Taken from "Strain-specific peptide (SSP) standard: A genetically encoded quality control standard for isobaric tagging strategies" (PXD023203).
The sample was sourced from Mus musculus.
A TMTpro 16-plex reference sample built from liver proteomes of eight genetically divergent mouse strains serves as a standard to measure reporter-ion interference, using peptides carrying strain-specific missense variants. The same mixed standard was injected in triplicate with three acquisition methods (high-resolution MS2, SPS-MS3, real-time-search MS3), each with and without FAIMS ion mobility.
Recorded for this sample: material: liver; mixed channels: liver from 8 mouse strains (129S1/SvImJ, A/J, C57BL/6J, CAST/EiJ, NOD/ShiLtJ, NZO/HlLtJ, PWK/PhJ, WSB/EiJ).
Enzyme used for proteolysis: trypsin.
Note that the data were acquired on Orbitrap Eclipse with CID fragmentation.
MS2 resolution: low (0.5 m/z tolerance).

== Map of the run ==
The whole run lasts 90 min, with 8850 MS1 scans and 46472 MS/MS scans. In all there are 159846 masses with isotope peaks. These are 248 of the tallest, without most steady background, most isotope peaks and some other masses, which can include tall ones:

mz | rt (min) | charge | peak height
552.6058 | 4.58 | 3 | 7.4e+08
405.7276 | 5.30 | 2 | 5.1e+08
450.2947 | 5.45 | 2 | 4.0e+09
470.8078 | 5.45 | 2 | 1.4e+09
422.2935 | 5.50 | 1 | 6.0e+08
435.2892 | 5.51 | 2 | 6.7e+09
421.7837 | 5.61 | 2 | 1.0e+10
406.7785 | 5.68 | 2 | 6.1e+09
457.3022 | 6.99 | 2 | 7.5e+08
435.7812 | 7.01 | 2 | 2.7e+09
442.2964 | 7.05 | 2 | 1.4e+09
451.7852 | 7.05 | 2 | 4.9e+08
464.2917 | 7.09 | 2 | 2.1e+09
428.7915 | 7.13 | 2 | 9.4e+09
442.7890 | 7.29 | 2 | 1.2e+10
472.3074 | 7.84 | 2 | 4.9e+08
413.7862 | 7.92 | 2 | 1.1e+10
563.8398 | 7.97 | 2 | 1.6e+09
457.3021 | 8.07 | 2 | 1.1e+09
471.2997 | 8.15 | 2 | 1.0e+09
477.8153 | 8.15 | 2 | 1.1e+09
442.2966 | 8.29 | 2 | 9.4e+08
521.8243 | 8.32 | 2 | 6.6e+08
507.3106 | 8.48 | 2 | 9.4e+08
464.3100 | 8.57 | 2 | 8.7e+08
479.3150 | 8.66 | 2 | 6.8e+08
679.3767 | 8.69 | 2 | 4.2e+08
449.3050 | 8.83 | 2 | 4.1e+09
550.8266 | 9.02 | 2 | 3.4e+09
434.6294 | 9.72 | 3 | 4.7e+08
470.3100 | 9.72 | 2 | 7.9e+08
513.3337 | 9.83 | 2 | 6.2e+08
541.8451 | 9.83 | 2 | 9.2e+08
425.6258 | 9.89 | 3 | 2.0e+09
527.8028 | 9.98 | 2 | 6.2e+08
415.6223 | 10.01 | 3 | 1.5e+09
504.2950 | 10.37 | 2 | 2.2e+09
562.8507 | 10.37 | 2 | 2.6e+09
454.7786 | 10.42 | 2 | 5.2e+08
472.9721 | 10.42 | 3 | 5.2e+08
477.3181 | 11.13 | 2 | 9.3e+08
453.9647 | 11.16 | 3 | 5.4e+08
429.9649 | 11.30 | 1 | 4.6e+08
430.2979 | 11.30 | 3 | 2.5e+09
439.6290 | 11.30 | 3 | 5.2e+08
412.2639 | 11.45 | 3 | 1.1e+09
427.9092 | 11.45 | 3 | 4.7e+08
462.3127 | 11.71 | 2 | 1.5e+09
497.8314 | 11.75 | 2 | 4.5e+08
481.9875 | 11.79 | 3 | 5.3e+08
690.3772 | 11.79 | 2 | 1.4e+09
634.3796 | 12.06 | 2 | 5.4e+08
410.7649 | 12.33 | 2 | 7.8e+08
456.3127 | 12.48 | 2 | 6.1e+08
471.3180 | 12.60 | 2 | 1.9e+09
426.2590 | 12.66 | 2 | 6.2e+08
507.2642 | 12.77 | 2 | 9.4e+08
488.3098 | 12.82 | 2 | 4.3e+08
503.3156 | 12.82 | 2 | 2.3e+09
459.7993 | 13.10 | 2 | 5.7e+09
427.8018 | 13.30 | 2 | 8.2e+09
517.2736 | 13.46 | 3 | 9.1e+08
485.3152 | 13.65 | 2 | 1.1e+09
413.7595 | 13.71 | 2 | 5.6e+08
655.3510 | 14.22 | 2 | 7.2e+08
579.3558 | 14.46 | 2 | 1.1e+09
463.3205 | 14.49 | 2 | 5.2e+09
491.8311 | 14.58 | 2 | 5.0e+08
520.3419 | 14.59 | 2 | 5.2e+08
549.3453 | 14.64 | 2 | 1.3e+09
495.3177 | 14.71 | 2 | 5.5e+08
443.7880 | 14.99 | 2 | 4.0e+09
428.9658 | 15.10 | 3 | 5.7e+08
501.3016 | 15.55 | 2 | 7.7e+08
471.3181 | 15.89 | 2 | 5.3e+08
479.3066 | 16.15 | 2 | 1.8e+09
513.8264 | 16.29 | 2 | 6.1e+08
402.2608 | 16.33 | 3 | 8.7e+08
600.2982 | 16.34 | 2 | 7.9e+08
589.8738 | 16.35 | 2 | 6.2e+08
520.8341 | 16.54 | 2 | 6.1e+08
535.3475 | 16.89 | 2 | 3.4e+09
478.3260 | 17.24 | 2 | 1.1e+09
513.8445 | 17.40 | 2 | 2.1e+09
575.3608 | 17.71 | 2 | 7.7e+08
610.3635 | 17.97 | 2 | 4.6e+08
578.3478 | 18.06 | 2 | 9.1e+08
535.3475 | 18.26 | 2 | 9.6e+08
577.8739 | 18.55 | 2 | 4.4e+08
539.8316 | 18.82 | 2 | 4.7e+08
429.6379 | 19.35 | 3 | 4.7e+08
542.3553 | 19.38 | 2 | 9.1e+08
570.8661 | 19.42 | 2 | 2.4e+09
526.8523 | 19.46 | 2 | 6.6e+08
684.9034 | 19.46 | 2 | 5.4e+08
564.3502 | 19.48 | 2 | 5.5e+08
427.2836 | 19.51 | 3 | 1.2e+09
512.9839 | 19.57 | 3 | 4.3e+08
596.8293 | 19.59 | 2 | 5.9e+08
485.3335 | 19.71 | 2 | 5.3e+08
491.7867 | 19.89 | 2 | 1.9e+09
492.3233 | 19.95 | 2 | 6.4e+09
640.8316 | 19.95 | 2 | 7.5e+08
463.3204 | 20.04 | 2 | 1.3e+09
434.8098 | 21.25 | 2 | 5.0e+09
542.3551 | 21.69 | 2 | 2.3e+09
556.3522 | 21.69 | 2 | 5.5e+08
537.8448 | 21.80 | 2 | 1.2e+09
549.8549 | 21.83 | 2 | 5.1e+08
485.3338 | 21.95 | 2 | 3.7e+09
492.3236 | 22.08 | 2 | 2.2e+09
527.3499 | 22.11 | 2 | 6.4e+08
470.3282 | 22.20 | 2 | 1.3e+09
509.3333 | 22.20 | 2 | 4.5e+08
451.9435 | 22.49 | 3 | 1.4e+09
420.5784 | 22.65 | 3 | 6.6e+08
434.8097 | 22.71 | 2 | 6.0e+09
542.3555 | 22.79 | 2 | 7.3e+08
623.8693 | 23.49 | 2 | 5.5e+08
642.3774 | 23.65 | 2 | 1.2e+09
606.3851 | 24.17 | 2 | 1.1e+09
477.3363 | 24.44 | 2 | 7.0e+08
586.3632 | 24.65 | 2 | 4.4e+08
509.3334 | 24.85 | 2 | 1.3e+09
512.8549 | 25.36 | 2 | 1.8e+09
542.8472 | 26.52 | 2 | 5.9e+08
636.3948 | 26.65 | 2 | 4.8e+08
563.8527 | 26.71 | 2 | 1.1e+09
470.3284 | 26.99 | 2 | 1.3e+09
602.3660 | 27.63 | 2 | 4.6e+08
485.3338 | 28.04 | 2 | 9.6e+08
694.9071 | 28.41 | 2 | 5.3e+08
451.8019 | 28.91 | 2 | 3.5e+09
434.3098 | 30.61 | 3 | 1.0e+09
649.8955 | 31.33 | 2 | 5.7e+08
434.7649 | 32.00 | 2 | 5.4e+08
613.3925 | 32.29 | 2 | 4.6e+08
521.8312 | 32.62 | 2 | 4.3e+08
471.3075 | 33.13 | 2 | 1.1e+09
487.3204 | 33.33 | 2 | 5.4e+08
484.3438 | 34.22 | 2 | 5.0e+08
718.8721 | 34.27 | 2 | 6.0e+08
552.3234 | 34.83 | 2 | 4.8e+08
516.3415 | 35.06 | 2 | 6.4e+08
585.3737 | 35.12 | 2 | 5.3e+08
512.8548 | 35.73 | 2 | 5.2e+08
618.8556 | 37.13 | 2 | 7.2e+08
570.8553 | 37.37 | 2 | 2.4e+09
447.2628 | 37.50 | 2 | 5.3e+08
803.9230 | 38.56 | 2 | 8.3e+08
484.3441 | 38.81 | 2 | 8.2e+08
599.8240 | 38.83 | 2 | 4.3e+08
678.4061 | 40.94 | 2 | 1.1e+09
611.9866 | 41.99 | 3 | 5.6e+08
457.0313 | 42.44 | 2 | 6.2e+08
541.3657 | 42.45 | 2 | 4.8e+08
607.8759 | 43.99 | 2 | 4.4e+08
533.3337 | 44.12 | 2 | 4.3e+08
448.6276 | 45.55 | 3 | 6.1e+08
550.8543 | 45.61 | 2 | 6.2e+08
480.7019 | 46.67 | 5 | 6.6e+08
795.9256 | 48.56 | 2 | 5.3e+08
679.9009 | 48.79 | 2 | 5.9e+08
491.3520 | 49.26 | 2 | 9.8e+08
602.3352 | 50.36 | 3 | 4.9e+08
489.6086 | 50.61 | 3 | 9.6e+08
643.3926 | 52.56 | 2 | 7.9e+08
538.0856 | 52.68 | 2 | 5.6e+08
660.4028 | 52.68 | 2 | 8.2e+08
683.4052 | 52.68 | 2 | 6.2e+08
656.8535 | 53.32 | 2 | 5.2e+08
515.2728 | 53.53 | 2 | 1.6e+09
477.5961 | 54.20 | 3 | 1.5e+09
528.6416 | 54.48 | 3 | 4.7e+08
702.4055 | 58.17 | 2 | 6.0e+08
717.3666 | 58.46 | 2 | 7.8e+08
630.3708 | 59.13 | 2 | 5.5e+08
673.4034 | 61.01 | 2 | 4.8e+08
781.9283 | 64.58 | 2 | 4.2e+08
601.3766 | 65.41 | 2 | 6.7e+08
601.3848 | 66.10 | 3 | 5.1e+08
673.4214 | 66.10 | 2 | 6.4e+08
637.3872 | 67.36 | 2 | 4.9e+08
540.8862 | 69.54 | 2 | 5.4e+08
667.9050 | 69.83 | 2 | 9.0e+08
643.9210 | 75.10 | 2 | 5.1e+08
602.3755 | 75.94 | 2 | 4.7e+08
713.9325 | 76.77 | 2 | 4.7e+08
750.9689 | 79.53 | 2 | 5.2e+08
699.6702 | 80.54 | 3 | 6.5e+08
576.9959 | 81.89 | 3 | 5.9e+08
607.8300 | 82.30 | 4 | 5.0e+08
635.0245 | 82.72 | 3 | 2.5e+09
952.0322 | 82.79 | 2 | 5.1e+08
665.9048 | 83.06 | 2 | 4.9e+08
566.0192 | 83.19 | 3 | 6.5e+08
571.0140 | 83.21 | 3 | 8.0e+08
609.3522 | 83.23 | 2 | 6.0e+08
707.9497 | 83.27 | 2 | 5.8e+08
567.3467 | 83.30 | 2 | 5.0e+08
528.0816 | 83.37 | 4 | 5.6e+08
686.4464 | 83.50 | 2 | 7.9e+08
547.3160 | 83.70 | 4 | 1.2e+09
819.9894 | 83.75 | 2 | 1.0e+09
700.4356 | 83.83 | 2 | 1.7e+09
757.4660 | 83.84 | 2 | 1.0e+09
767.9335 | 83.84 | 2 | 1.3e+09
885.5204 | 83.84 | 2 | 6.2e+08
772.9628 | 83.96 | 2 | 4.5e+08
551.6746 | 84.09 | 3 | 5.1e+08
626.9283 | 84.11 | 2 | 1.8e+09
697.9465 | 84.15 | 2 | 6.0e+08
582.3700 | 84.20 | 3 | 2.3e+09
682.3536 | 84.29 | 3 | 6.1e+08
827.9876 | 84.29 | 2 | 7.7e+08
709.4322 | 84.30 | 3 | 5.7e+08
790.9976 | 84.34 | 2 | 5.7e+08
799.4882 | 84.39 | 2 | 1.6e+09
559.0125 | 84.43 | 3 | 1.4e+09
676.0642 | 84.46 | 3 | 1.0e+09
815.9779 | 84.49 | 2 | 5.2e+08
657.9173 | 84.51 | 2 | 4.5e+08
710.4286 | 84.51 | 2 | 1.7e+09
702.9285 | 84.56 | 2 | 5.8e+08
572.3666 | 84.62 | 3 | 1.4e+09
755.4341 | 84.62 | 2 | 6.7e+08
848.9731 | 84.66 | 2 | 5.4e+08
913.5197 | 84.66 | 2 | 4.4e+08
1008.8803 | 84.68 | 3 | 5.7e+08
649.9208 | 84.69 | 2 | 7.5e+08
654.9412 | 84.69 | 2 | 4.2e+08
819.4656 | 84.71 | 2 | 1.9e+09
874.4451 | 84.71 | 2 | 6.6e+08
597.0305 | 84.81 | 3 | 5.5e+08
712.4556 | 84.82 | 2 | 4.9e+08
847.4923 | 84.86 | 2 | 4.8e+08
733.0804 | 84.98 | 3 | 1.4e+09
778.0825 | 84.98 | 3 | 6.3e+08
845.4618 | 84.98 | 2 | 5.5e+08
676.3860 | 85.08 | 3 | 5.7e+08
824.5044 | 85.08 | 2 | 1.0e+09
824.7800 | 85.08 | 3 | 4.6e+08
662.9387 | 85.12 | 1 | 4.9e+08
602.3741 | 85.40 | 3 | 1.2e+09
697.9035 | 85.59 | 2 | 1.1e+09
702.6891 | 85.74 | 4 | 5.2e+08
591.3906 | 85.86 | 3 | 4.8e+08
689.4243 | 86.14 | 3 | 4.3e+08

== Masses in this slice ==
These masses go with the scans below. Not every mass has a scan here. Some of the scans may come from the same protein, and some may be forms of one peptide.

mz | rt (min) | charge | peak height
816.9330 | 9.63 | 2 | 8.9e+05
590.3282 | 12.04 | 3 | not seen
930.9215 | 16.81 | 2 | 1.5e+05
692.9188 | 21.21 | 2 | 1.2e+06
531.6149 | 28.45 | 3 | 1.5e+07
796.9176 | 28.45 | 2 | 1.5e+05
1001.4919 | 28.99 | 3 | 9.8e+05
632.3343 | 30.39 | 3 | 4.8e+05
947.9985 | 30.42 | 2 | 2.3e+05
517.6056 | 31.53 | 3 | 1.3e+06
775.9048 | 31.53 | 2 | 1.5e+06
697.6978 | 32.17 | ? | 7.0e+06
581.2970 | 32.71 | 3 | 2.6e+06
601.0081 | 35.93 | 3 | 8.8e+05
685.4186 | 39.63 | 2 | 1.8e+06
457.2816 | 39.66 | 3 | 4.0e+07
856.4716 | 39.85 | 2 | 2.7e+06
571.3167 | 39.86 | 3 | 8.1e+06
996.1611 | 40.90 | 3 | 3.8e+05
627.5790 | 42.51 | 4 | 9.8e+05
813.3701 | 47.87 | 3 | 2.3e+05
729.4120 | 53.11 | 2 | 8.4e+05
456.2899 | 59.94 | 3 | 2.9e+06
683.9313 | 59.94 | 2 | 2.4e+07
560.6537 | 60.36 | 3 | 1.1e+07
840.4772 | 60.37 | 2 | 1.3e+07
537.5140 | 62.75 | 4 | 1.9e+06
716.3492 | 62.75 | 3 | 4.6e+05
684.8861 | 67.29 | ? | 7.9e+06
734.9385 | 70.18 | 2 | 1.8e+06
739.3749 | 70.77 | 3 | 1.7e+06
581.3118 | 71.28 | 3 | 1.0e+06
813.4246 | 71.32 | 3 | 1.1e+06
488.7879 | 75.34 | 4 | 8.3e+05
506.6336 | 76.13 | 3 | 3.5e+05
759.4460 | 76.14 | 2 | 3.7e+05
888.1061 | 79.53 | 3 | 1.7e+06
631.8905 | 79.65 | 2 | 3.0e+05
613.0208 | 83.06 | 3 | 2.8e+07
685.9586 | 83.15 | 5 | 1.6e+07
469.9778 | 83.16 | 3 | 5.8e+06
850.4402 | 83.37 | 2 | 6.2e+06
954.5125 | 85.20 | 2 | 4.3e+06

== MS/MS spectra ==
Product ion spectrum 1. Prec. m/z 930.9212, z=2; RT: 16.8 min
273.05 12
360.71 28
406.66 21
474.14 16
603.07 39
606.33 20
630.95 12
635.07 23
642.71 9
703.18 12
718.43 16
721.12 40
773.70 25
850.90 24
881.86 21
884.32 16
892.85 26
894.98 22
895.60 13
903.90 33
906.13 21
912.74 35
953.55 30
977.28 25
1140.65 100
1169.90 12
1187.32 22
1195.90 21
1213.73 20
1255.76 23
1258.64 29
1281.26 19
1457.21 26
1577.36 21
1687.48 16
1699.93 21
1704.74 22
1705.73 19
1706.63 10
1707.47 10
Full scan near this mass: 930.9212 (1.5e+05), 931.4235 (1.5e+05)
Assigned peaks:
474.14 → y4+
603.07 → y5+
606.33 → b3+
718.43 → y6+
721.12 → b4+
884.32 → b5+
977.28 → y8+
1140.65 → y9+
1255.76 → y10+
1258.64 → b8+
Top hit: [TMTpro]-TAEDYC[Carbamidomethyl]VDENGQR
Estimated probability: 99%

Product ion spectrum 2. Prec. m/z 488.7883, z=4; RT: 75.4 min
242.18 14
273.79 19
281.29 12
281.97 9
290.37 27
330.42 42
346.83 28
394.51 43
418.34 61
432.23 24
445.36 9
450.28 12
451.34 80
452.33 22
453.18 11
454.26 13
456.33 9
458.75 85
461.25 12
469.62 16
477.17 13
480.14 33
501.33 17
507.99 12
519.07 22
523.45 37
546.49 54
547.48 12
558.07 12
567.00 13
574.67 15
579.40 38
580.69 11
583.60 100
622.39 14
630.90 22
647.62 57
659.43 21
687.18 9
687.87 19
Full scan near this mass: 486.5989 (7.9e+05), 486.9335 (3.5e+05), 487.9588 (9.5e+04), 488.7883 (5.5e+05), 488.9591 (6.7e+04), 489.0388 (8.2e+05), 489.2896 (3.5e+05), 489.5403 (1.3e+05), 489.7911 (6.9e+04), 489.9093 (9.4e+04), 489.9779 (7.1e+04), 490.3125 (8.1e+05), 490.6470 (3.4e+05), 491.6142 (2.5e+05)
Assigned peaks:
290.37 → y2++
346.83 → y3++
418.34 → b1+
451.34 → y1+
452.33 → y1+ iso1
454.26 → y5++
458.75 → b5++
519.07 → y6++
523.45 → b6++
546.49 → b2+
547.48 → b2+ iso1
567.00 → b7++
579.40 → y2+
583.60 → y7++
630.90 → b8++
647.62 → y8++
659.43 → b3+
687.87 → b9++
Top hit: [TMTpro]-LQLQEESQLQK[TMTpro]
Estimated probability: 99%

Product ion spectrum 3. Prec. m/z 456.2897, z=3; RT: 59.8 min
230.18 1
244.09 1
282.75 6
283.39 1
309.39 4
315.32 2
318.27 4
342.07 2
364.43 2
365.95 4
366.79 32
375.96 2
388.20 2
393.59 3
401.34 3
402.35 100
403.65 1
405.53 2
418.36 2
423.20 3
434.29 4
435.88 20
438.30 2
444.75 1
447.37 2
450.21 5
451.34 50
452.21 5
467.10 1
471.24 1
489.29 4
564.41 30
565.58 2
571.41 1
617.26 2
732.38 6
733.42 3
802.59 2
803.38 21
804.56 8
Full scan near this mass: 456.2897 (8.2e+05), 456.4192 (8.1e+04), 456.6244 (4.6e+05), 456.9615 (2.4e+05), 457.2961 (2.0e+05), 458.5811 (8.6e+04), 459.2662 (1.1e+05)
Assigned peaks:
282.75 → y2++
318.27 → y3++
366.79 → b4++
375.96 → y4++
402.35 → b5++
418.36 → b1+
434.29 → y1-NH3+
451.34 → y1+
452.21 → y1+ iso1
489.29 → b2+
564.41 → y2+
565.58 → y2+ iso1
732.38 → b4+
803.38 → b5+
804.56 → b5+ iso1
Top hit: [TMTpro]-LAQDALK[TMTpro]
Estimated probability: 95%

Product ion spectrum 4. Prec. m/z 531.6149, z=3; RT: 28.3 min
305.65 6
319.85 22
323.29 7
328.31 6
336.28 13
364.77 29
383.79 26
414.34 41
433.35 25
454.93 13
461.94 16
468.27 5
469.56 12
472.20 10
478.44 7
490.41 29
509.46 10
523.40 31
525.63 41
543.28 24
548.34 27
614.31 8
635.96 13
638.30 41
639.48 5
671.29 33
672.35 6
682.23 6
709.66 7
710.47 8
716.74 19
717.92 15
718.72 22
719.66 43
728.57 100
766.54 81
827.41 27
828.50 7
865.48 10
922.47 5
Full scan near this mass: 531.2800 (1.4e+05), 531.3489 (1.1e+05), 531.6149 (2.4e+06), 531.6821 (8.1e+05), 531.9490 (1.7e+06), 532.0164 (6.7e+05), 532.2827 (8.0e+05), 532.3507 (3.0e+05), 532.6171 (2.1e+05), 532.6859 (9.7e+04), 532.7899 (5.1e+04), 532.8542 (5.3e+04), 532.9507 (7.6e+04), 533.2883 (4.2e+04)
Assigned peaks:
336.28 → y6++
364.77 → y7++
383.79 → b4++
414.34 → y8++
433.35 → b5++
461.94 → b6++
468.27 → b1+
472.20 → y3+
478.44 → y9++
490.41 → b7++
543.28 → y4+
614.31 → y5+
638.30 → b3+
639.48 → b3+ iso1
671.29 → y6+
672.35 → y6+ iso1
728.57 → y7+
766.54 → b4+
827.41 → y8+
828.50 → y8+ iso1
865.48 → b5+
922.47 → b6+
Top hit: [TMTpro]-YGLQVGGAAC[Carbamidomethyl]HR
Estimated probability: 99%

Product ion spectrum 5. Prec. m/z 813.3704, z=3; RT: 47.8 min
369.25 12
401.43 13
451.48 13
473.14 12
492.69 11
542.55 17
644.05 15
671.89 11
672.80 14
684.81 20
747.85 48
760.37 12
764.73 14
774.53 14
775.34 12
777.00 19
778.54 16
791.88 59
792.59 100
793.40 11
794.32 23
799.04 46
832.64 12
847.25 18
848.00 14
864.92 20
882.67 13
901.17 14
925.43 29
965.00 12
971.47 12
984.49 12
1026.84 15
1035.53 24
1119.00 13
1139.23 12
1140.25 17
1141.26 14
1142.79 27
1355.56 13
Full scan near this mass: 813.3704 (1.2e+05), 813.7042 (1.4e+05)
Assigned peaks:
369.25 → y3+
492.69 → y7++ or y12-H2O+++
542.55 → y8++
671.89 → y11++
832.64 → y14++ or b5+
847.25 → y6+
925.43 → y16++
984.49 → y7+
1035.53 → b15++
1355.56 → b10+
Top hit: [TMTpro]-M[Oxidation]HSVGIC[Trioxidation]GSDVHYWEHGR
Estimated probability: 85%
Not ruled out: something else (15%)

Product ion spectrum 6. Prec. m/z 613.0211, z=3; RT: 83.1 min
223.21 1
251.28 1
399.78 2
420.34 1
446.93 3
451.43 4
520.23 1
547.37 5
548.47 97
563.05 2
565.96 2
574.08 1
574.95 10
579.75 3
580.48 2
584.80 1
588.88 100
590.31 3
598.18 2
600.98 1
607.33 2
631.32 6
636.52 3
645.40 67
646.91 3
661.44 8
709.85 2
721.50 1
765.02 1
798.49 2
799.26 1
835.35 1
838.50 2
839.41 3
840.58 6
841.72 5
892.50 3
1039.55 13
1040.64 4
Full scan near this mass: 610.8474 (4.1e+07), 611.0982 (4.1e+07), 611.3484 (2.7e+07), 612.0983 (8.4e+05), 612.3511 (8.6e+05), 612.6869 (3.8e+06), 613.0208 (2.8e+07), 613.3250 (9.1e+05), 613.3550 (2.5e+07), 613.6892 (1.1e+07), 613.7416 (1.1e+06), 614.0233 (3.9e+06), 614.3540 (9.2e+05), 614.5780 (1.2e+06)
Assigned peaks:
399.78 → y4++
446.93 → b6++
451.43 → y1+
548.47 → y2+
579.75 → b8-H2O++
588.88 → b8++
590.31 → b3-H2O+
636.52 → b9-H2O++
645.40 → b9++
661.44 → y3+
892.50 → b6+
1039.55 → b7+
1040.64 → b7+ iso1
Top hit: [TMTpro]-DTSLNGFHIPK[TMTpro]
Estimated probability: 99%

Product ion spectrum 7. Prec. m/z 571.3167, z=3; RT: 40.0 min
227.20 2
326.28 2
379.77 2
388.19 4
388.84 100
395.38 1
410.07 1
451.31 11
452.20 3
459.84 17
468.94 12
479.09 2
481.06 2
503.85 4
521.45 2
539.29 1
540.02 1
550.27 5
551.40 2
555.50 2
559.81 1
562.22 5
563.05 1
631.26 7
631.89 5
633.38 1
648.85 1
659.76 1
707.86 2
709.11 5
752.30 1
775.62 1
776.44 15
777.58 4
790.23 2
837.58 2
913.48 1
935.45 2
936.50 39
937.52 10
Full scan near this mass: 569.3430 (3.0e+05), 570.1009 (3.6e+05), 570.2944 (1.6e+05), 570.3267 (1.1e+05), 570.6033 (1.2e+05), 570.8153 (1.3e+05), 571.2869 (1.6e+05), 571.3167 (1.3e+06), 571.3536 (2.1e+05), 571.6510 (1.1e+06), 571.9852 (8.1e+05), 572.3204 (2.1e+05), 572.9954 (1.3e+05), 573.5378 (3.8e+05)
Assigned peaks:
388.84 → y4++
451.31 → y1+
452.20 → y1+ iso1
459.84 → b6-H2O++
468.94 → b6++
550.27 → y2+
551.40 → y2+ iso1
776.44 → y4+
777.58 → y4+ iso1
936.50 → b6+
937.52 → b6+ iso1
Top hit: [TMTpro]-ESNDSVPEVK[TMTpro]
Estimated probability: 98%

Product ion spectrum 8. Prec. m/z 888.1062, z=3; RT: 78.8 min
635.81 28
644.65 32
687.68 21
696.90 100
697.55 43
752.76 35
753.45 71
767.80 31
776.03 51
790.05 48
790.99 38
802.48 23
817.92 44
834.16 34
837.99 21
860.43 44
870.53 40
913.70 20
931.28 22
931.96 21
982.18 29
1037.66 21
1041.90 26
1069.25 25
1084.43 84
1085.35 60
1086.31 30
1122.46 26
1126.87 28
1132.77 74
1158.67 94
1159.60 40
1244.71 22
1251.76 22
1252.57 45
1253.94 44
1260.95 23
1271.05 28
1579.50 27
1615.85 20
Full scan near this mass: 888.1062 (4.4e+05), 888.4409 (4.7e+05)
Assigned peaks:
635.81 → y7++
687.68 → b4+ or b11-H2O++
696.90 → b11++
752.76 → y9++
790.05 → b12++
802.48 → b5+
837.99 → y11++
931.28 → y13++
1041.90 → b16++
1084.43 → y6+
1085.35 → y6+ iso1
1122.46 → y17++
1158.67 → b9+
1159.60 → b9+ iso1
Top hit: [TMTpro]-NGNPN[Deamidated]GEGLPHWPEYDEK[TMTpro]
Estimated probability: 65%
Not ruled out: [TMTpro]-N[Deamidated]GNPNGEGLPHWPEYDEK[TMTpro] (10%); [TMTpro]-NGN[Deamidated]PNGEGLPHWPEYDEK[TMTpro] (10%); something else (15%)
Localization is not certain.

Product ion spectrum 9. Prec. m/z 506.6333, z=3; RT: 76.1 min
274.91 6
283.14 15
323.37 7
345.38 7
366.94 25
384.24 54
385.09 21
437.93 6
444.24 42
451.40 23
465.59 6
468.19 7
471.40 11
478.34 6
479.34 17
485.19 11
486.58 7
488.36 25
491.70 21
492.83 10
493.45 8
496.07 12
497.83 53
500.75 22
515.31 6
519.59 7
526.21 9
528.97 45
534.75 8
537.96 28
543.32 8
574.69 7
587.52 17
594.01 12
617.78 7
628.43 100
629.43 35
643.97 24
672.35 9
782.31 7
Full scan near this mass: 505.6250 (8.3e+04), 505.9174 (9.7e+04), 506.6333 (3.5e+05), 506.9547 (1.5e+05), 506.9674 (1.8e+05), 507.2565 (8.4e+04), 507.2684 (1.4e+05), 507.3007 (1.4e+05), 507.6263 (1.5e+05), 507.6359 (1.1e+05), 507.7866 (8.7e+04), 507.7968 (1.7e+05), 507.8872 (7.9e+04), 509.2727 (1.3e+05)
Assigned peaks:
345.38 → y3+
437.93 → b5++
444.24 → y4+
479.34 → b6-H2O++
488.36 → b6++
528.97 → b7-H2O++
537.96 → b7++
543.32 → y5+
587.52 → b8++
643.97 → b9++
672.35 → b10++
Top hit: [TMTpro]-TLPEETVVIGR
Estimated probability: 99%

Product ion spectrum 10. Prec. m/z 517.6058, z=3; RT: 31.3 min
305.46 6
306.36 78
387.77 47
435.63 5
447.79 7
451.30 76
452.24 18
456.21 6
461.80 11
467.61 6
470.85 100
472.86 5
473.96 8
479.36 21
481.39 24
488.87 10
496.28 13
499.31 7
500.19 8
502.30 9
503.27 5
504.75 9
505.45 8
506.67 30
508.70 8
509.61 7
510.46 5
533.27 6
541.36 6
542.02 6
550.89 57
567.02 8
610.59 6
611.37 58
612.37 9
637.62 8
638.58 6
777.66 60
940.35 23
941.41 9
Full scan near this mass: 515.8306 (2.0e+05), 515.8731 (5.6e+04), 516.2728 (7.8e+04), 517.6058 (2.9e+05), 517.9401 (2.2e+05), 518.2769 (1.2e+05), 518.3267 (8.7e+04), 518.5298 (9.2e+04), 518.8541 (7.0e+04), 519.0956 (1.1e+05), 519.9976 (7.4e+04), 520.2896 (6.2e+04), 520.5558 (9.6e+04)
Assigned peaks:
306.36 → y2++
387.77 → y3++
451.30 → y1+
461.80 → b5-H2O++
470.85 → b5++
505.45 → a2+
533.27 → b2+
550.89 → b6++
611.37 → y2+
612.37 → y2+ iso1
940.35 → b5+
941.41 → b5+ iso1
Top hit: [TMTpro]-EVDEYC[Carbamidomethyl]K[TMTpro]
Estimated probability: 95%

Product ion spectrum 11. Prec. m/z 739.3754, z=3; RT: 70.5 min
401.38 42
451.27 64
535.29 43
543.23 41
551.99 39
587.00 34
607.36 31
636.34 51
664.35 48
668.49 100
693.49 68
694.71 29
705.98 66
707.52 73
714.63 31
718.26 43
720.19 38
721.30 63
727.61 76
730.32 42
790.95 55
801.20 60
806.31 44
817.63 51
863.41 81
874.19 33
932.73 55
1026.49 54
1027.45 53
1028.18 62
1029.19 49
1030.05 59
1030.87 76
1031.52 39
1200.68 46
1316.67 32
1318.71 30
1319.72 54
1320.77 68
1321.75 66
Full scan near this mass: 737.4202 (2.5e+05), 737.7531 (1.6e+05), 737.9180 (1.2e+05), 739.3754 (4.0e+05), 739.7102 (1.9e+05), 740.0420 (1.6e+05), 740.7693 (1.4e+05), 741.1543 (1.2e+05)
Assigned peaks:
401.38 → b4++
535.29 → b2+
636.34 → y6+
664.35 → b3+
693.49 → y7+
705.98 → b10++
790.95 → b12++
801.20 → b4+
806.31 → y8+
863.41 → y9+
1026.49 → y10+
1200.68 → y12+
Top hit: [TMTpro]-MVEHSQSSYGLGFVASGR
Estimated probability: 99%

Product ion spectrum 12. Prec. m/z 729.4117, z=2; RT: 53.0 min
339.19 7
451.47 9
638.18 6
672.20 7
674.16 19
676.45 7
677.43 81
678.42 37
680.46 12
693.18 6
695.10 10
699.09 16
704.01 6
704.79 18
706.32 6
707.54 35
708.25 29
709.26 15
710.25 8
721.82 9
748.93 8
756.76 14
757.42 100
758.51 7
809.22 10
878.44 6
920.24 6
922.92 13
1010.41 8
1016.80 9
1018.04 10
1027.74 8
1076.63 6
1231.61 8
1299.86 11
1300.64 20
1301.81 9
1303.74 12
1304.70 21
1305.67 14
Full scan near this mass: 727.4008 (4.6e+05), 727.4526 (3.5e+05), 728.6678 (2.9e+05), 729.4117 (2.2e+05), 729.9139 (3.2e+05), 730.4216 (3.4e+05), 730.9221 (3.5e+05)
Assigned peaks: -
Top hit: unknown

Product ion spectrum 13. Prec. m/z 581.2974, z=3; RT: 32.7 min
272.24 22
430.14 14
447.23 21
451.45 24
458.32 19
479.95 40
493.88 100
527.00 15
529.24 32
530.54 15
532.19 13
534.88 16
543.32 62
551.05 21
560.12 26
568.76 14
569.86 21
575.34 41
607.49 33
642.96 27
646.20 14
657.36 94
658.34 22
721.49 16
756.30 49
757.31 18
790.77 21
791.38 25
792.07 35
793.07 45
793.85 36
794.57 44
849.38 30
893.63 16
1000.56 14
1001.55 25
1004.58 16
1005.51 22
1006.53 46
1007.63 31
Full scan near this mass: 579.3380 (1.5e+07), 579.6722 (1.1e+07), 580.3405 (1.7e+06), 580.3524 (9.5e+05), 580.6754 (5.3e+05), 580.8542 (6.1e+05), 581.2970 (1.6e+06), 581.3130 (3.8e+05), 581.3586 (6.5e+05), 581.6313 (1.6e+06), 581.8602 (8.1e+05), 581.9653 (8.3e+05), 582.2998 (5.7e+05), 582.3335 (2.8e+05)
Assigned peaks:
272.24 → y2+
447.23 → y7++
458.32 → y3+
493.88 → b6++
529.24 → y4+
532.19 → a3+
543.32 → b7++
560.12 → b3+
575.34 → parent-H2O+++
607.49 → b8++
642.96 → b9++
657.36 → y5+
658.34 → y5+ iso1
756.30 → y6+
757.31 → y6+ iso1
849.38 → b5+
893.63 → y7+
Top hit: [TMTpro]-PGTC[Carbamidomethyl]EHVQAWPR
Estimated probability: 99%

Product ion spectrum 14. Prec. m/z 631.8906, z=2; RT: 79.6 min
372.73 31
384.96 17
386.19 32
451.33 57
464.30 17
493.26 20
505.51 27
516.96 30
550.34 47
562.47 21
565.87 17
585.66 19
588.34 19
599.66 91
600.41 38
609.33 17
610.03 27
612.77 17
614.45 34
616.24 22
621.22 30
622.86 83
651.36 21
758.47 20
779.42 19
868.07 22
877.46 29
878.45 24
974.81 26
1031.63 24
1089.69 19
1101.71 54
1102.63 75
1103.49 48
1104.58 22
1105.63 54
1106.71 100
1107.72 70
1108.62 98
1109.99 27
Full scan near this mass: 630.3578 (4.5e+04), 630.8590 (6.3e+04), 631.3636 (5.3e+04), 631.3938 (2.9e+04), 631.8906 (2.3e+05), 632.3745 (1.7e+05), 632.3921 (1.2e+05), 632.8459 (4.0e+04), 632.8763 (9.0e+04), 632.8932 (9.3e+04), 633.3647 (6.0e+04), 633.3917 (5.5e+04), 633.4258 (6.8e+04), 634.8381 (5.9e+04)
Assigned peaks:
505.51 → b2+
562.47 → b3+
588.34 → y6+
622.86 → parent-H2O++
758.47 → y8+
974.81 → b7+
1031.63 → b8+
Top hit: [TMTpro]-SLGISIVGGR
Estimated probability: 90%

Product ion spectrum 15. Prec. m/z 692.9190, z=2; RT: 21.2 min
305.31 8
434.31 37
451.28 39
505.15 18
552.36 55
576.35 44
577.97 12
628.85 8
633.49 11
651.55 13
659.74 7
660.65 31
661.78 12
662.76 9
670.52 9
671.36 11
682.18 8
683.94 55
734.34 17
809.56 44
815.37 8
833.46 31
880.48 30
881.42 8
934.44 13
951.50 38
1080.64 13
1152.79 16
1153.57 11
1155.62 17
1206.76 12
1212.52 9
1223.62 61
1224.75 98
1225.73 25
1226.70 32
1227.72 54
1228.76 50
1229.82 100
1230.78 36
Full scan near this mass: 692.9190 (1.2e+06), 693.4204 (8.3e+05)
Assigned peaks:
434.31 → b1+
451.28 → y1+
505.15 → b2+
552.36 → y2+
576.35 → b3+
633.49 → y3-H2O+ or b4+
651.55 → y3+
683.94 → parent-H2O++
734.34 → b5+
809.56 → y5+
815.37 → b6-H2O+
833.46 → b6+
880.48 → y6+
881.42 → y6+ iso1
934.44 → b7+
951.50 → y7+
Top hit: [TMTpro]-EAAGTVTK[TMTpro]
Estimated probability: 99%

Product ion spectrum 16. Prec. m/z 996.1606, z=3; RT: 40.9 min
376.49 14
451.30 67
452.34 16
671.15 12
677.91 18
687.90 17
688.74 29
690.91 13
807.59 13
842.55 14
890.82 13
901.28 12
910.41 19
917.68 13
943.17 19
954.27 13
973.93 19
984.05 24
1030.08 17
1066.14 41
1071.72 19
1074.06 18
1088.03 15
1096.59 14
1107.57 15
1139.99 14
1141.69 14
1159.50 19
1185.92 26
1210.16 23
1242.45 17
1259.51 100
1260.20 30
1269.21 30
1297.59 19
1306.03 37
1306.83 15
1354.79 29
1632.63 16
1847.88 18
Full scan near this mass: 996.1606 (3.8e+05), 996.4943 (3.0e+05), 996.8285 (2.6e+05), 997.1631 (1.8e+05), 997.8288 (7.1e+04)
Assigned peaks:
451.30 → y1+
452.34 → y1+ iso1
677.91 → y10++
901.28 → y15++
910.41 → y6+
1030.08 → b19-H2O++
1066.14 → y19++
1071.72 → b9+
1096.59 → b20++
1159.50 → b22-H2O++
1210.16 → b23-H2O++
1242.45 → b11+
1259.51 → b24-H2O++
1297.59 → y24-NH3++ or y24-H2O++
1306.03 → y24++
1354.79 → y10+
1632.63 → b15+
1847.88 → b17+
Top hit: [TMTpro]-APNTPASGANGDGSMSQTQS[Formyl]GSTVK[TMTpro]
Estimated probability: 25%
Not ruled out: [TMTpro]-APNTPASGANGDGSMSQTQSGS[Formyl]TVK[TMTpro] (5%); [TMTpro]-APNTPASGANGDGSMSQTQSGST[Formyl]VK[TMTpro] (5%); something else (65%)
Localization is not certain.

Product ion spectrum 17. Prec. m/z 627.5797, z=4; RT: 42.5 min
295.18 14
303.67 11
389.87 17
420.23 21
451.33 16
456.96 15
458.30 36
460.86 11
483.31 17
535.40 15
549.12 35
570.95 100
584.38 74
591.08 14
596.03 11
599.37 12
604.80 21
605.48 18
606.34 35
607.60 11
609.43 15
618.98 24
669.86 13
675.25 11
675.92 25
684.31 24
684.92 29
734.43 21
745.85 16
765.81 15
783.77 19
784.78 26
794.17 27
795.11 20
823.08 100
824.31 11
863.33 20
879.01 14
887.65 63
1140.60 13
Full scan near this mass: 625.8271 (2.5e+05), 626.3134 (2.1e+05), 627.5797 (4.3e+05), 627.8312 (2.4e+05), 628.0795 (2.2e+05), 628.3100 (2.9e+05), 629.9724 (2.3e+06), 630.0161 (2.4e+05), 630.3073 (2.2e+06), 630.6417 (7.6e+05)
Assigned peaks:
420.23 → b1+
456.96 → y9+++
458.30 → y5++
460.86 → b5++
483.31 → y4+
549.12 → y12+++
570.95 → b7++
584.38 → y7++
606.34 → b2+
684.31 → y9++
734.43 → b3+
765.81 → y10++
823.08 → y12++
863.33 → b4+
887.65 → y13++
1140.60 → b7+
Top hit: [TMTpro]-DWQEGGYTVHDK[TMTpro]PNPR
Estimated probability: 99%

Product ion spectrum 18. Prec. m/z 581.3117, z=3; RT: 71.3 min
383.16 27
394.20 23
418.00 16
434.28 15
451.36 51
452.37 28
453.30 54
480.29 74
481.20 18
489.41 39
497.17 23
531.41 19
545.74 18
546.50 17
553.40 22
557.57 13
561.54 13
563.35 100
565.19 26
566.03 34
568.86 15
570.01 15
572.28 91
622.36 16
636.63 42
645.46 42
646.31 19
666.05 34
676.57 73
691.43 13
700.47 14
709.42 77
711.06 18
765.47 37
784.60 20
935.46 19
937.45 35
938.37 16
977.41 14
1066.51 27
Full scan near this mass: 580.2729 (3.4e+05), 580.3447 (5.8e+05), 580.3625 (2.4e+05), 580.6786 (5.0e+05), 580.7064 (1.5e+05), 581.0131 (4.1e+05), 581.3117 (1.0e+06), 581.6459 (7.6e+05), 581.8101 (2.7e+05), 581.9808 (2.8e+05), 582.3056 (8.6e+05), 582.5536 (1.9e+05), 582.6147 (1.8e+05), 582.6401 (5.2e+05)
Assigned peaks:
383.16 → y3+
394.20 → y7-H2O++
480.29 → y4+
481.20 → y4+ iso1
489.41 → y9++
765.47 → b4+
784.60 → b12++
937.45 → b6+
938.37 → b6+ iso1
977.41 → y9+
1066.51 → b7+
Top hit: [TMTpro]-LFAEGDT[Formyl]PVPHAR
Estimated probability: 90%

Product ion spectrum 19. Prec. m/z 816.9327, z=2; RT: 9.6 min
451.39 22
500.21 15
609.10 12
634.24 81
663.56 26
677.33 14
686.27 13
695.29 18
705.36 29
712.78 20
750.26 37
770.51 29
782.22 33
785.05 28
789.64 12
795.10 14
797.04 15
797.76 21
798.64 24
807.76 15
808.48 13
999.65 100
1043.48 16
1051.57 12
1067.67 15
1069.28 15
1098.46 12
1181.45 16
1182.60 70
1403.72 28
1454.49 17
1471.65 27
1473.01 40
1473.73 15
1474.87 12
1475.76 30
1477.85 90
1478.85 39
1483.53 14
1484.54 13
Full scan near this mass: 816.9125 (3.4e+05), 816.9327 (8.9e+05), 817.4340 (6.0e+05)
Assigned peaks:
451.39 → y1+
663.56 → b3+
695.29 → y3+
750.26 → b4+
782.22 → y4+
1067.67 → b7+
1098.46 → y7+
1182.60 → b8+
Top hit: [TMTpro]-TEQSTSEDK[TMTpro]
Estimated probability: 99%

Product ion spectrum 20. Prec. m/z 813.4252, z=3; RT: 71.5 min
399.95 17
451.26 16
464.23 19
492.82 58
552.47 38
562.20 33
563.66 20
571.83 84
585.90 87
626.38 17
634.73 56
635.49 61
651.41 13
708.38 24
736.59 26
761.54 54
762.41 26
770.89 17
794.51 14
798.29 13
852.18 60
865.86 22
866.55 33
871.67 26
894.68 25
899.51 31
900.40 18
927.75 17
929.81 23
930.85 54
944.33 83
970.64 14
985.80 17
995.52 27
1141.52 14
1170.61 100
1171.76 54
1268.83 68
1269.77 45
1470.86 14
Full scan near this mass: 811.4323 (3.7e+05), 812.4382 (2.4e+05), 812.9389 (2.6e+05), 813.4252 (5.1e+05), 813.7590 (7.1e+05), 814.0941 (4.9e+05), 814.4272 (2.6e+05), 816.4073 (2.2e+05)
Assigned peaks:
399.95 → b5++
464.23 → b6++
492.82 → b7++
552.47 → y2+
585.90 → b8++
634.73 → b9++ or y9++
651.41 → y3+ or b4-H2O+
865.86 → b13++
871.67 → y5+
894.68 → b14++
944.33 → b15++
985.80 → b16-H2O++
1170.61 → b8+
1268.83 → y9+
1269.77 → y9+ iso1
Top hit: [TMTpro]-GVHAEEGWPNS[Formyl]AYGVTK[TMTpro]
Estimated probability: 50%
Not ruled out: something else (50%)

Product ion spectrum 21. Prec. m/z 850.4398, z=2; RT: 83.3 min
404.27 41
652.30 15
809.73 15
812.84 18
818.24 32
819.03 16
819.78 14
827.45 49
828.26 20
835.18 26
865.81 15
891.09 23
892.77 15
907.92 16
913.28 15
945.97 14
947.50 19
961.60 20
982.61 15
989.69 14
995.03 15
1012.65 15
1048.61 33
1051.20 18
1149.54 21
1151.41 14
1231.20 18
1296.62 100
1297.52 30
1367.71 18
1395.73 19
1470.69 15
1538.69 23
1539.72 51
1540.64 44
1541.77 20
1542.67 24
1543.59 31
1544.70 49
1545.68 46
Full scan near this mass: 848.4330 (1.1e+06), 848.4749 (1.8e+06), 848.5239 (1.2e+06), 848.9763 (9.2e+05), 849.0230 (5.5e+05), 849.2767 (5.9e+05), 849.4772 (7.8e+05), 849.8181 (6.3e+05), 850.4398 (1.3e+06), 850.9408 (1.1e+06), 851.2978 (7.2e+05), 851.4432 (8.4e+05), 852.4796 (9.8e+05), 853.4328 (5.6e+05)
Assigned peaks:
404.27 → b1+
652.30 → b3+
961.60 → y10+
1048.61 → y11+
1149.54 → y12+
1296.62 → y13+
1297.52 → y13+ iso1
Top hit: [TMTpro]-VFTSWTGGGAAAS[Formyl]R
Estimated probability: 20%
Not ruled out: [TMTpro]-VFTSWT[Formyl]GGGAAASR (15%); something else (65%)
Localization is not certain.

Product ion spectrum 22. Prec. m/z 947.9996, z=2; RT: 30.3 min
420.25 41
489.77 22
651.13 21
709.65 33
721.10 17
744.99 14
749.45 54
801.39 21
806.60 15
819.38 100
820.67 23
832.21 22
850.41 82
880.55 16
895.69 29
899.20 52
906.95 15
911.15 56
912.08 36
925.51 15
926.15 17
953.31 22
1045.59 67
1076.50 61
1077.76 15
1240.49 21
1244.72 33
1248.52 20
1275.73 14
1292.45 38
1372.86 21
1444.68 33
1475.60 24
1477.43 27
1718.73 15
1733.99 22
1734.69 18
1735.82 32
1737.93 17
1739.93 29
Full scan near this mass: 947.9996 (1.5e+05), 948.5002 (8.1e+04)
Assigned peaks:
420.25 → b1+
749.45 → b4+
801.39 → y5-H2O+
819.38 → y5+
850.41 → b5+
1045.59 → y7+
1076.50 → b7+
1244.72 → b9+
1275.73 → y9+
1444.68 → b11+
Top hit: [TMTpro]-DAEETPEPAEAK[TMTpro]
Estimated probability: 99%

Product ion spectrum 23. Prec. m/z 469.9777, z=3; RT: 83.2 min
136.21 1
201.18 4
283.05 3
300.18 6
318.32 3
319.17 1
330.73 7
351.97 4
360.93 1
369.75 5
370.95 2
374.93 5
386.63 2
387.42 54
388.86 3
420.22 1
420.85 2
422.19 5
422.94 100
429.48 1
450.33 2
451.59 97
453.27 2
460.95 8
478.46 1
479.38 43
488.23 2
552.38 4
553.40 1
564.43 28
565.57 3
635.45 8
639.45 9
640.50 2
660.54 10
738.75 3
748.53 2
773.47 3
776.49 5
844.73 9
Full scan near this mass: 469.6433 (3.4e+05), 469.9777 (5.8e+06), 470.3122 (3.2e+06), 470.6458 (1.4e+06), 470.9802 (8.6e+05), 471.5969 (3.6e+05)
Assigned peaks:
283.05 → y2++
318.32 → y3++
330.73 → b4++
374.93 → y4++
387.42 → b5++
422.94 → b6++
451.59 → y1+
479.38 → b7++
564.43 → y2+
565.57 → y2+ iso1
635.45 → y3+
660.54 → b4+
773.47 → b5+
844.73 → b6+
Top hit: [TMTpro]-GNIALAIK[TMTpro]
Estimated probability: 98%

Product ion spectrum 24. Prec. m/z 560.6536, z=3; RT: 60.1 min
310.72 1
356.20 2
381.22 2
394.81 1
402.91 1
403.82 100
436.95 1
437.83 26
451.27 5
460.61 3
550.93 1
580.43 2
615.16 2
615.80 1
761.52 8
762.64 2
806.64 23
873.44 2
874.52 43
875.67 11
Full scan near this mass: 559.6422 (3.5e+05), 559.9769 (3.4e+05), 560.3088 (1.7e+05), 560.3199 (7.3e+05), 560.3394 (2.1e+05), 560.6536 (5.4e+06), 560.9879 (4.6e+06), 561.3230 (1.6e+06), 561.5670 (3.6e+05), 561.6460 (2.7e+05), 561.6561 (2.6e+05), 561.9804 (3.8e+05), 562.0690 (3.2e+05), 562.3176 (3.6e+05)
Assigned peaks:
381.22 → b5++
403.82 → y4++
437.83 → b6++
460.61 → y5++
580.43 → y2+
761.52 → b5+
762.64 → b5+ iso1
806.64 → y4+
874.52 → b6+
875.67 → b6+ iso1
Top hit: [TMTpro]-DNGGLIPEEK[TMTpro]
Estimated probability: 90%

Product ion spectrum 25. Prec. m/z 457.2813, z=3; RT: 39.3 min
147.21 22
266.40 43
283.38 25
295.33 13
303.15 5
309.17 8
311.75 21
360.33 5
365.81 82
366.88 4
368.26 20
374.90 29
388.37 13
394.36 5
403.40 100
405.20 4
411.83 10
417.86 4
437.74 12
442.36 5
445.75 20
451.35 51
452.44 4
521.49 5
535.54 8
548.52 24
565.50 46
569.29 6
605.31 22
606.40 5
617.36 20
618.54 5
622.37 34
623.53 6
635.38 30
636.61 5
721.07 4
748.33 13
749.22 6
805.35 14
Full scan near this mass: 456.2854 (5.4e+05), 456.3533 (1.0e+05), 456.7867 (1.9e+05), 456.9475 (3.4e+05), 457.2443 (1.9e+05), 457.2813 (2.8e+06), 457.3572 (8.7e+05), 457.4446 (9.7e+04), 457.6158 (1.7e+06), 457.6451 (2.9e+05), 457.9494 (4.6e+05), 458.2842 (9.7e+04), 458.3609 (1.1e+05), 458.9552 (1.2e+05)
Assigned peaks:
283.38 → y2++
309.17 → b4-H2O++
311.75 → y3++
365.81 → b5-H2O++
368.26 → y4++
374.90 → b5++
394.36 → b6-H2O++
403.40 → b6++
411.83 → y5++
451.35 → y1+
452.44 → y1+ iso1
565.50 → y2+
605.31 → y3-NH3+
606.40 → y3-NH3+ iso1
617.36 → b4-H2O+
618.54 → b4-H2O+ iso1
622.37 → y3+
623.53 → y3+ iso1
635.38 → b4+
748.33 → b5+
749.22 → b5+ iso1
805.35 → b6+
Top hit: [TMTpro]-GSVSLGNK[TMTpro]
Estimated probability: 99%

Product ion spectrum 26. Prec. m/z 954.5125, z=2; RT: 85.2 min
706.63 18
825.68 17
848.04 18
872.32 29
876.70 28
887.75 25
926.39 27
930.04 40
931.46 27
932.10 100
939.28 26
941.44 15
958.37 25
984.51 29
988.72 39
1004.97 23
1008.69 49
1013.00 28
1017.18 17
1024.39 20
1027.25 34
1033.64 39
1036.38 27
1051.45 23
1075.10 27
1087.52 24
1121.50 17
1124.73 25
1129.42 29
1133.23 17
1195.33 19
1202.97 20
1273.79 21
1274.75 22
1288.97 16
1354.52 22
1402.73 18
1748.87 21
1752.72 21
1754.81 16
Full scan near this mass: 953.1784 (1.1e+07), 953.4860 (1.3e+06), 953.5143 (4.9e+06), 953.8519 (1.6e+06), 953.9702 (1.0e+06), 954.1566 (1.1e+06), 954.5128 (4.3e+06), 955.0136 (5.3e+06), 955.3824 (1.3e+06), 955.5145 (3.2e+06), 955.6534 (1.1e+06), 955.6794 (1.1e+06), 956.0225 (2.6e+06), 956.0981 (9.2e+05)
Assigned peaks:
706.63 → b5+
1273.79 → y12+
Top hit: [TMTpro]-AMGAAQVVVTDLSAS[Formyl]R
Estimated probability: 10%
Not ruled out: [TMTpro]-AMGAAQVVVTDLS[Formyl]ASR (10%); [TMTpro]-AMGAAQVVVT[Formyl]DLSASR (10%); something else (70%)
Localization is not certain.

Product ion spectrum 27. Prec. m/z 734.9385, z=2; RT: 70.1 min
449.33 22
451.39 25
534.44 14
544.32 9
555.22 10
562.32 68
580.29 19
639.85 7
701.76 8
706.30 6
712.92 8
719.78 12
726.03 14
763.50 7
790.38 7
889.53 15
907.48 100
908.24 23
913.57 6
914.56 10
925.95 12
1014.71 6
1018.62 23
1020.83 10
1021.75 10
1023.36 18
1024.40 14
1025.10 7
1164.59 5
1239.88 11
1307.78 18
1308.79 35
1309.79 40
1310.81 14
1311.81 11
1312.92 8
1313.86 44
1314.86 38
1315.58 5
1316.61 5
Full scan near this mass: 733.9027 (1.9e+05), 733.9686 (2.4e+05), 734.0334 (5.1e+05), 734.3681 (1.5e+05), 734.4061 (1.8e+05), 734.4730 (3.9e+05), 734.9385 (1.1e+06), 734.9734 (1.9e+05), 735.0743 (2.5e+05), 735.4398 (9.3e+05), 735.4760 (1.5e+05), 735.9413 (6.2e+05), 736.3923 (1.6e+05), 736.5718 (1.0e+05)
Assigned peaks:
449.33 → b2+
451.39 → y1+
534.44 → a3+
544.32 → b3-H2O+
562.32 → b3+
580.29 → y2+
726.03 → parent-H2O++
790.38 → b5+
889.53 → b6+
907.48 → y5+
1018.62 → b7+
1020.83 → y6+
Top hit: [TMTpro]-GSIPMVEK[TMTpro]
Estimated probability: 98%

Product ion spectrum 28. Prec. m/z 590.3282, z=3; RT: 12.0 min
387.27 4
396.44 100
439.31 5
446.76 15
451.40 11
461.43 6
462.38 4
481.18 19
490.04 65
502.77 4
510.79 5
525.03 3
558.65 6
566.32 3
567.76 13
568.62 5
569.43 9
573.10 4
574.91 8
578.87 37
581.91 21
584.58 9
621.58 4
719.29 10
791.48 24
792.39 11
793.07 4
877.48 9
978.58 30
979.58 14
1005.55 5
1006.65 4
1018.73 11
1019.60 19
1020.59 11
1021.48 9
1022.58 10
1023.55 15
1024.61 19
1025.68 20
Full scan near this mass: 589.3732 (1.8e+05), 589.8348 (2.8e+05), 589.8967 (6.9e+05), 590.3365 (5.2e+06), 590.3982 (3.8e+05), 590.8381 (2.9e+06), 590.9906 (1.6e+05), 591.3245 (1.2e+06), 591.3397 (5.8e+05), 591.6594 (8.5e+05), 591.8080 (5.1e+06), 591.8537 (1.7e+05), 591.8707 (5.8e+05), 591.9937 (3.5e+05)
Assigned peaks:
396.44 → y4++
439.31 → b6++
446.76 → y5++
451.40 → y1+
490.04 → b7++
510.79 → y6++
566.32 → y2+
574.91 → y7++
584.58 → parent-H2O+++
791.48 → y4+
792.39 → y4+ iso1
877.48 → b6+
978.58 → b7+
979.58 → b7+ iso1
Top hit: [TMTpro]-ASSAQQTPQDK[TMTpro]
Estimated probability: 99%

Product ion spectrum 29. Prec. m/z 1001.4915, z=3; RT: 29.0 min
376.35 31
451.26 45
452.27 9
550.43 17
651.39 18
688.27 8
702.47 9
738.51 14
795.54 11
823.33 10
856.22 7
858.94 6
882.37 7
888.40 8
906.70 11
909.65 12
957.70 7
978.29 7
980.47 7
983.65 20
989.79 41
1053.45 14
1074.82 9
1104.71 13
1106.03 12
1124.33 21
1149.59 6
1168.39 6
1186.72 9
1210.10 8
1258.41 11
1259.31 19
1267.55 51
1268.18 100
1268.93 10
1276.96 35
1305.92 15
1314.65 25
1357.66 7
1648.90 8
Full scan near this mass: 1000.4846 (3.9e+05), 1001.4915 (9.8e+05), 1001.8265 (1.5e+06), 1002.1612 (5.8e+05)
Assigned peaks: -
Top hit: unassigned

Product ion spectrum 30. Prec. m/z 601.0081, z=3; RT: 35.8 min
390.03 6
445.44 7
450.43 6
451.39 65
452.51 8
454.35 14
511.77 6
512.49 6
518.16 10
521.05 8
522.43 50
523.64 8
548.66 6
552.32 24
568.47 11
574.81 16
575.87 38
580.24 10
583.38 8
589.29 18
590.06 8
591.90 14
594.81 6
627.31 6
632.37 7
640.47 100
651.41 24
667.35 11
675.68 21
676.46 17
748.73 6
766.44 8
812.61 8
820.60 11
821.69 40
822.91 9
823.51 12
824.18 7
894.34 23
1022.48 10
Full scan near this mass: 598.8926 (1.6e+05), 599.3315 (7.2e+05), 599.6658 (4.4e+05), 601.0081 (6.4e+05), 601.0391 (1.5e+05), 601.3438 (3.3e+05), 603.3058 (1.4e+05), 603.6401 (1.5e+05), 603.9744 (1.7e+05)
Assigned peaks:
445.44 → y5-H2O++
451.39 → y1+
452.51 → y1+ iso1
454.35 → y5++
511.77 → b6++
518.16 → y6++
522.43 → y2+
568.47 → a2+
574.81 → y7++
575.87 → b7++
640.47 → b8++
651.41 → y3+
675.68 → b9++
766.44 → b4+
894.34 → b5+
1022.48 → b6+
Top hit: [TMTpro]-YQGLQQQEAK[TMTpro]
Estimated probability: 99%

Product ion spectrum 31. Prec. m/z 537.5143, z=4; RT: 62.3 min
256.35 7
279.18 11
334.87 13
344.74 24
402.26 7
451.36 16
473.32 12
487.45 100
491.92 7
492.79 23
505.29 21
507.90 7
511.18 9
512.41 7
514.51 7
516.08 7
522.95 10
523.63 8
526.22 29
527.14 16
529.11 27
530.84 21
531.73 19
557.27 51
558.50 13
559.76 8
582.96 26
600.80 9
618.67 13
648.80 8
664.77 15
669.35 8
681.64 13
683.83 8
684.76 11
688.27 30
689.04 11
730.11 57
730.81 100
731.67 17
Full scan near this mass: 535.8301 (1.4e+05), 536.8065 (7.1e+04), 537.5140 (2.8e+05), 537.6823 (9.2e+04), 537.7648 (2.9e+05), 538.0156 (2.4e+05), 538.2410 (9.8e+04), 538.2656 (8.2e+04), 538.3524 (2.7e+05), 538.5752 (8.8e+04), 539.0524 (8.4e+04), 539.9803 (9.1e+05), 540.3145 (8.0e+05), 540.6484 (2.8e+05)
Assigned peaks:
279.18 → b2++
334.87 → y5++
344.74 → b3++
402.26 → y3+
487.45 → y12+++
557.27 → b2+
582.96 → b7++ or b12+++
683.83 → b9++
688.27 → b3+
730.81 → y12++
Top hit: [TMTpro]-N[Deamidated]HMPYTDAMIHEVQR
Estimated probability: 95%

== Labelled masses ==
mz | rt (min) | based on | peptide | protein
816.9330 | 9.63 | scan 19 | [TMTpro]-TEQSTSEDK[TMTpro] | Slk
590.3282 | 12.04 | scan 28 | [TMTpro]-ASSAQQTPQDK[TMTpro] | Mocos
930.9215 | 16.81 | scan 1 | [TMTpro]-TAEDYC[Carbamidomethyl]VDENGQR | Acsl4
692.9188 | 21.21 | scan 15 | [TMTpro]-EAAGTVTK[TMTpro] | Sord
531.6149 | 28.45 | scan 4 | [TMTpro]-YGLQVGGAAC[Carbamidomethyl]HR | Qprt
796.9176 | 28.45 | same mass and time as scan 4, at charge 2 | [TMTpro]-YGLQVGGAAC[Carbamidomethyl]HR | Qprt
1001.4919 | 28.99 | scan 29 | unassigned | -
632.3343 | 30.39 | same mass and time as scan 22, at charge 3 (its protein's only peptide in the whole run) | [TMTpro]-DAEETPEPAEAK[TMTpro] | Ppp6r3 (rests on one peptide)
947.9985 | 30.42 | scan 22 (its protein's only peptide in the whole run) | [TMTpro]-DAEETPEPAEAK[TMTpro] | Ppp6r3 (rests on one peptide)
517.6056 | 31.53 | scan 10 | [TMTpro]-EVDEYC[Carbamidomethyl]K[TMTpro] | Sord
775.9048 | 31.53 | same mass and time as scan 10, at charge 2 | [TMTpro]-EVDEYC[Carbamidomethyl]K[TMTpro] | Sord
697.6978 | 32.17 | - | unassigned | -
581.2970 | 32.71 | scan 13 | [TMTpro]-PGTC[Carbamidomethyl]EHVQAWPR | Cyp1a2
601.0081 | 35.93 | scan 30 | [TMTpro]-YQGLQQQEAK[TMTpro] | Eea1
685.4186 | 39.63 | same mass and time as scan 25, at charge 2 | [TMTpro]-GSVSLGNK[TMTpro] | Sord
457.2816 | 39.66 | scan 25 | [TMTpro]-GSVSLGNK[TMTpro] | Sord
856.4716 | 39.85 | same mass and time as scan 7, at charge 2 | [TMTpro]-ESNDSVPEVK[TMTpro] | Hsdl2
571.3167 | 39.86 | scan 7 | [TMTpro]-ESNDSVPEVK[TMTpro] | Hsdl2
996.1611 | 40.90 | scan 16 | [TMTpro]-APNTPASGANGDGSMSQTQS[Formyl]GSTVK[TMTpro] (only a guess) | Protease 1 (P15636) of Achromobacter lyticus, a contaminant, if the peptide is right
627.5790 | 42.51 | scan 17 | [TMTpro]-DWQEGGYTVHDK[TMTpro]PNPR | Acsl4
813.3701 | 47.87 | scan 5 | [TMTpro]-M[Oxidation]HSVGIC[Trioxidation]GSDVHYWEHGR | Sord
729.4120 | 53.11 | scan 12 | unassigned | -
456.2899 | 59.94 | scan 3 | [TMTpro]-LAQDALK[TMTpro] | Cyp1a2 (or a close relative)
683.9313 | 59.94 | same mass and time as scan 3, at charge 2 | [TMTpro]-LAQDALK[TMTpro] | Cyp1a2 (or a close relative)
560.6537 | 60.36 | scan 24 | [TMTpro]-DNGGLIPEEK[TMTpro] | Cyp1a2
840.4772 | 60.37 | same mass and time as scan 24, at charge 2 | [TMTpro]-DNGGLIPEEK[TMTpro] | Cyp1a2
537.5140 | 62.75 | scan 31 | [TMTpro]-N[Deamidated]HMPYTDAMIHEVQR | Cyp2c39
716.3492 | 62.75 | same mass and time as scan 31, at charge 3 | [TMTpro]-N[Deamidated]HMPYTDAMIHEVQR | Cyp2c39
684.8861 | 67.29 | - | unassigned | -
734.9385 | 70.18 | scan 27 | [TMTpro]-GSIPMVEK[TMTpro] | Cyp2c39
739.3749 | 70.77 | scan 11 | [TMTpro]-MVEHSQSSYGLGFVASGR | Acsm5
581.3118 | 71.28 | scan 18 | [TMTpro]-LFAEGDT[Formyl]PVPHAR | Qprt
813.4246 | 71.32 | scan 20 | [TMTpro]-GVHAEEGWPNS[Formyl]AYGVTK[TMTpro] (uncertain) | Cbr1, if the peptide is right
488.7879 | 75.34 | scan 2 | [TMTpro]-LQLQEESQLQK[TMTpro] | Hsdl2
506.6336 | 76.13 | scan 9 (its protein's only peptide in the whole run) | [TMTpro]-TLPEETVVIGR | Fbxo6 (rests on one peptide)
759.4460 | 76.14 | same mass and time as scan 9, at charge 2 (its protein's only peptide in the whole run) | [TMTpro]-TLPEETVVIGR | Fbxo6 (rests on one peptide)
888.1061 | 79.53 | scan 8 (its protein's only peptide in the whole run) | [TMTpro]-NGNPN[Deamidated]GEGLPHWPEYDEK[TMTpro] (site uncertain) | Ces1b (rests on one peptide)
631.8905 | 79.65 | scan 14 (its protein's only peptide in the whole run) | [TMTpro]-SLGISIVGGR | Mpdz (rests on one peptide)
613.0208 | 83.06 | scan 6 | [TMTpro]-DTSLNGFHIPK[TMTpro] | Cyp1a2
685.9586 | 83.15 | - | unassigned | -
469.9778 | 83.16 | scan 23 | [TMTpro]-GNIALAIK[TMTpro] | Hsdl2
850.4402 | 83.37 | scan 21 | [TMTpro]-VFTSWTGGGAAAS[Formyl]R (only a guess) | Protease 1 (P15636) of Achromobacter lyticus, a contaminant, if the peptide is right
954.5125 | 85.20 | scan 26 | [TMTpro]-AMGAAQVVVTDLSAS[Formyl]R (only a guess) | Sord, if the peptide is right

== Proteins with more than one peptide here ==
- Scans 1 and 17: 2 peptides of Long-chain-fatty-acid--CoA ligase 4 (Acsl4, Q9QUJ7). These scans cover residues 501-516 and 537-549 of its 711 residues.
- Scans 2, 7 and 23: 3 peptides of Hydroxysteroid dehydrogenase-like protein 2 (Hsdl2, Q2TPA8). These scans cover residues 286-295, 299-309 and 471-478 of its 490 residues.
- Scans 3, 6, 13 and 24: 4 peptides of Cytochrome P450 1A2 (Cyp1a2, P00186). These scans cover residues 138-144, 295-304, 391-401 and 499-510 of its 513 residues. 1 of the peptides could also come from a close relative.
- Scans 4 and 18: 2 peptides of Nicotinate-nucleotide pyrophosphorylase [carboxylating] (Qprt, Q91X91). These scans cover residues 150-161 and 285-297 of its 299 residues.
- Scans 5, 10, 15 and 25: 4 peptides of Sorbitol dehydrogenase (Sord, Q64442). These scans cover residues 39-56, 71-78, 101-107 and 168-175 of its 357 residues. Scan 26 may belong here too.
- Scans 27 and 31: 2 peptides of Cytochrome P450 2C39 (Cyp2c39, P56656). These scans cover residues 98-105 and 343-357 of its 490 residues.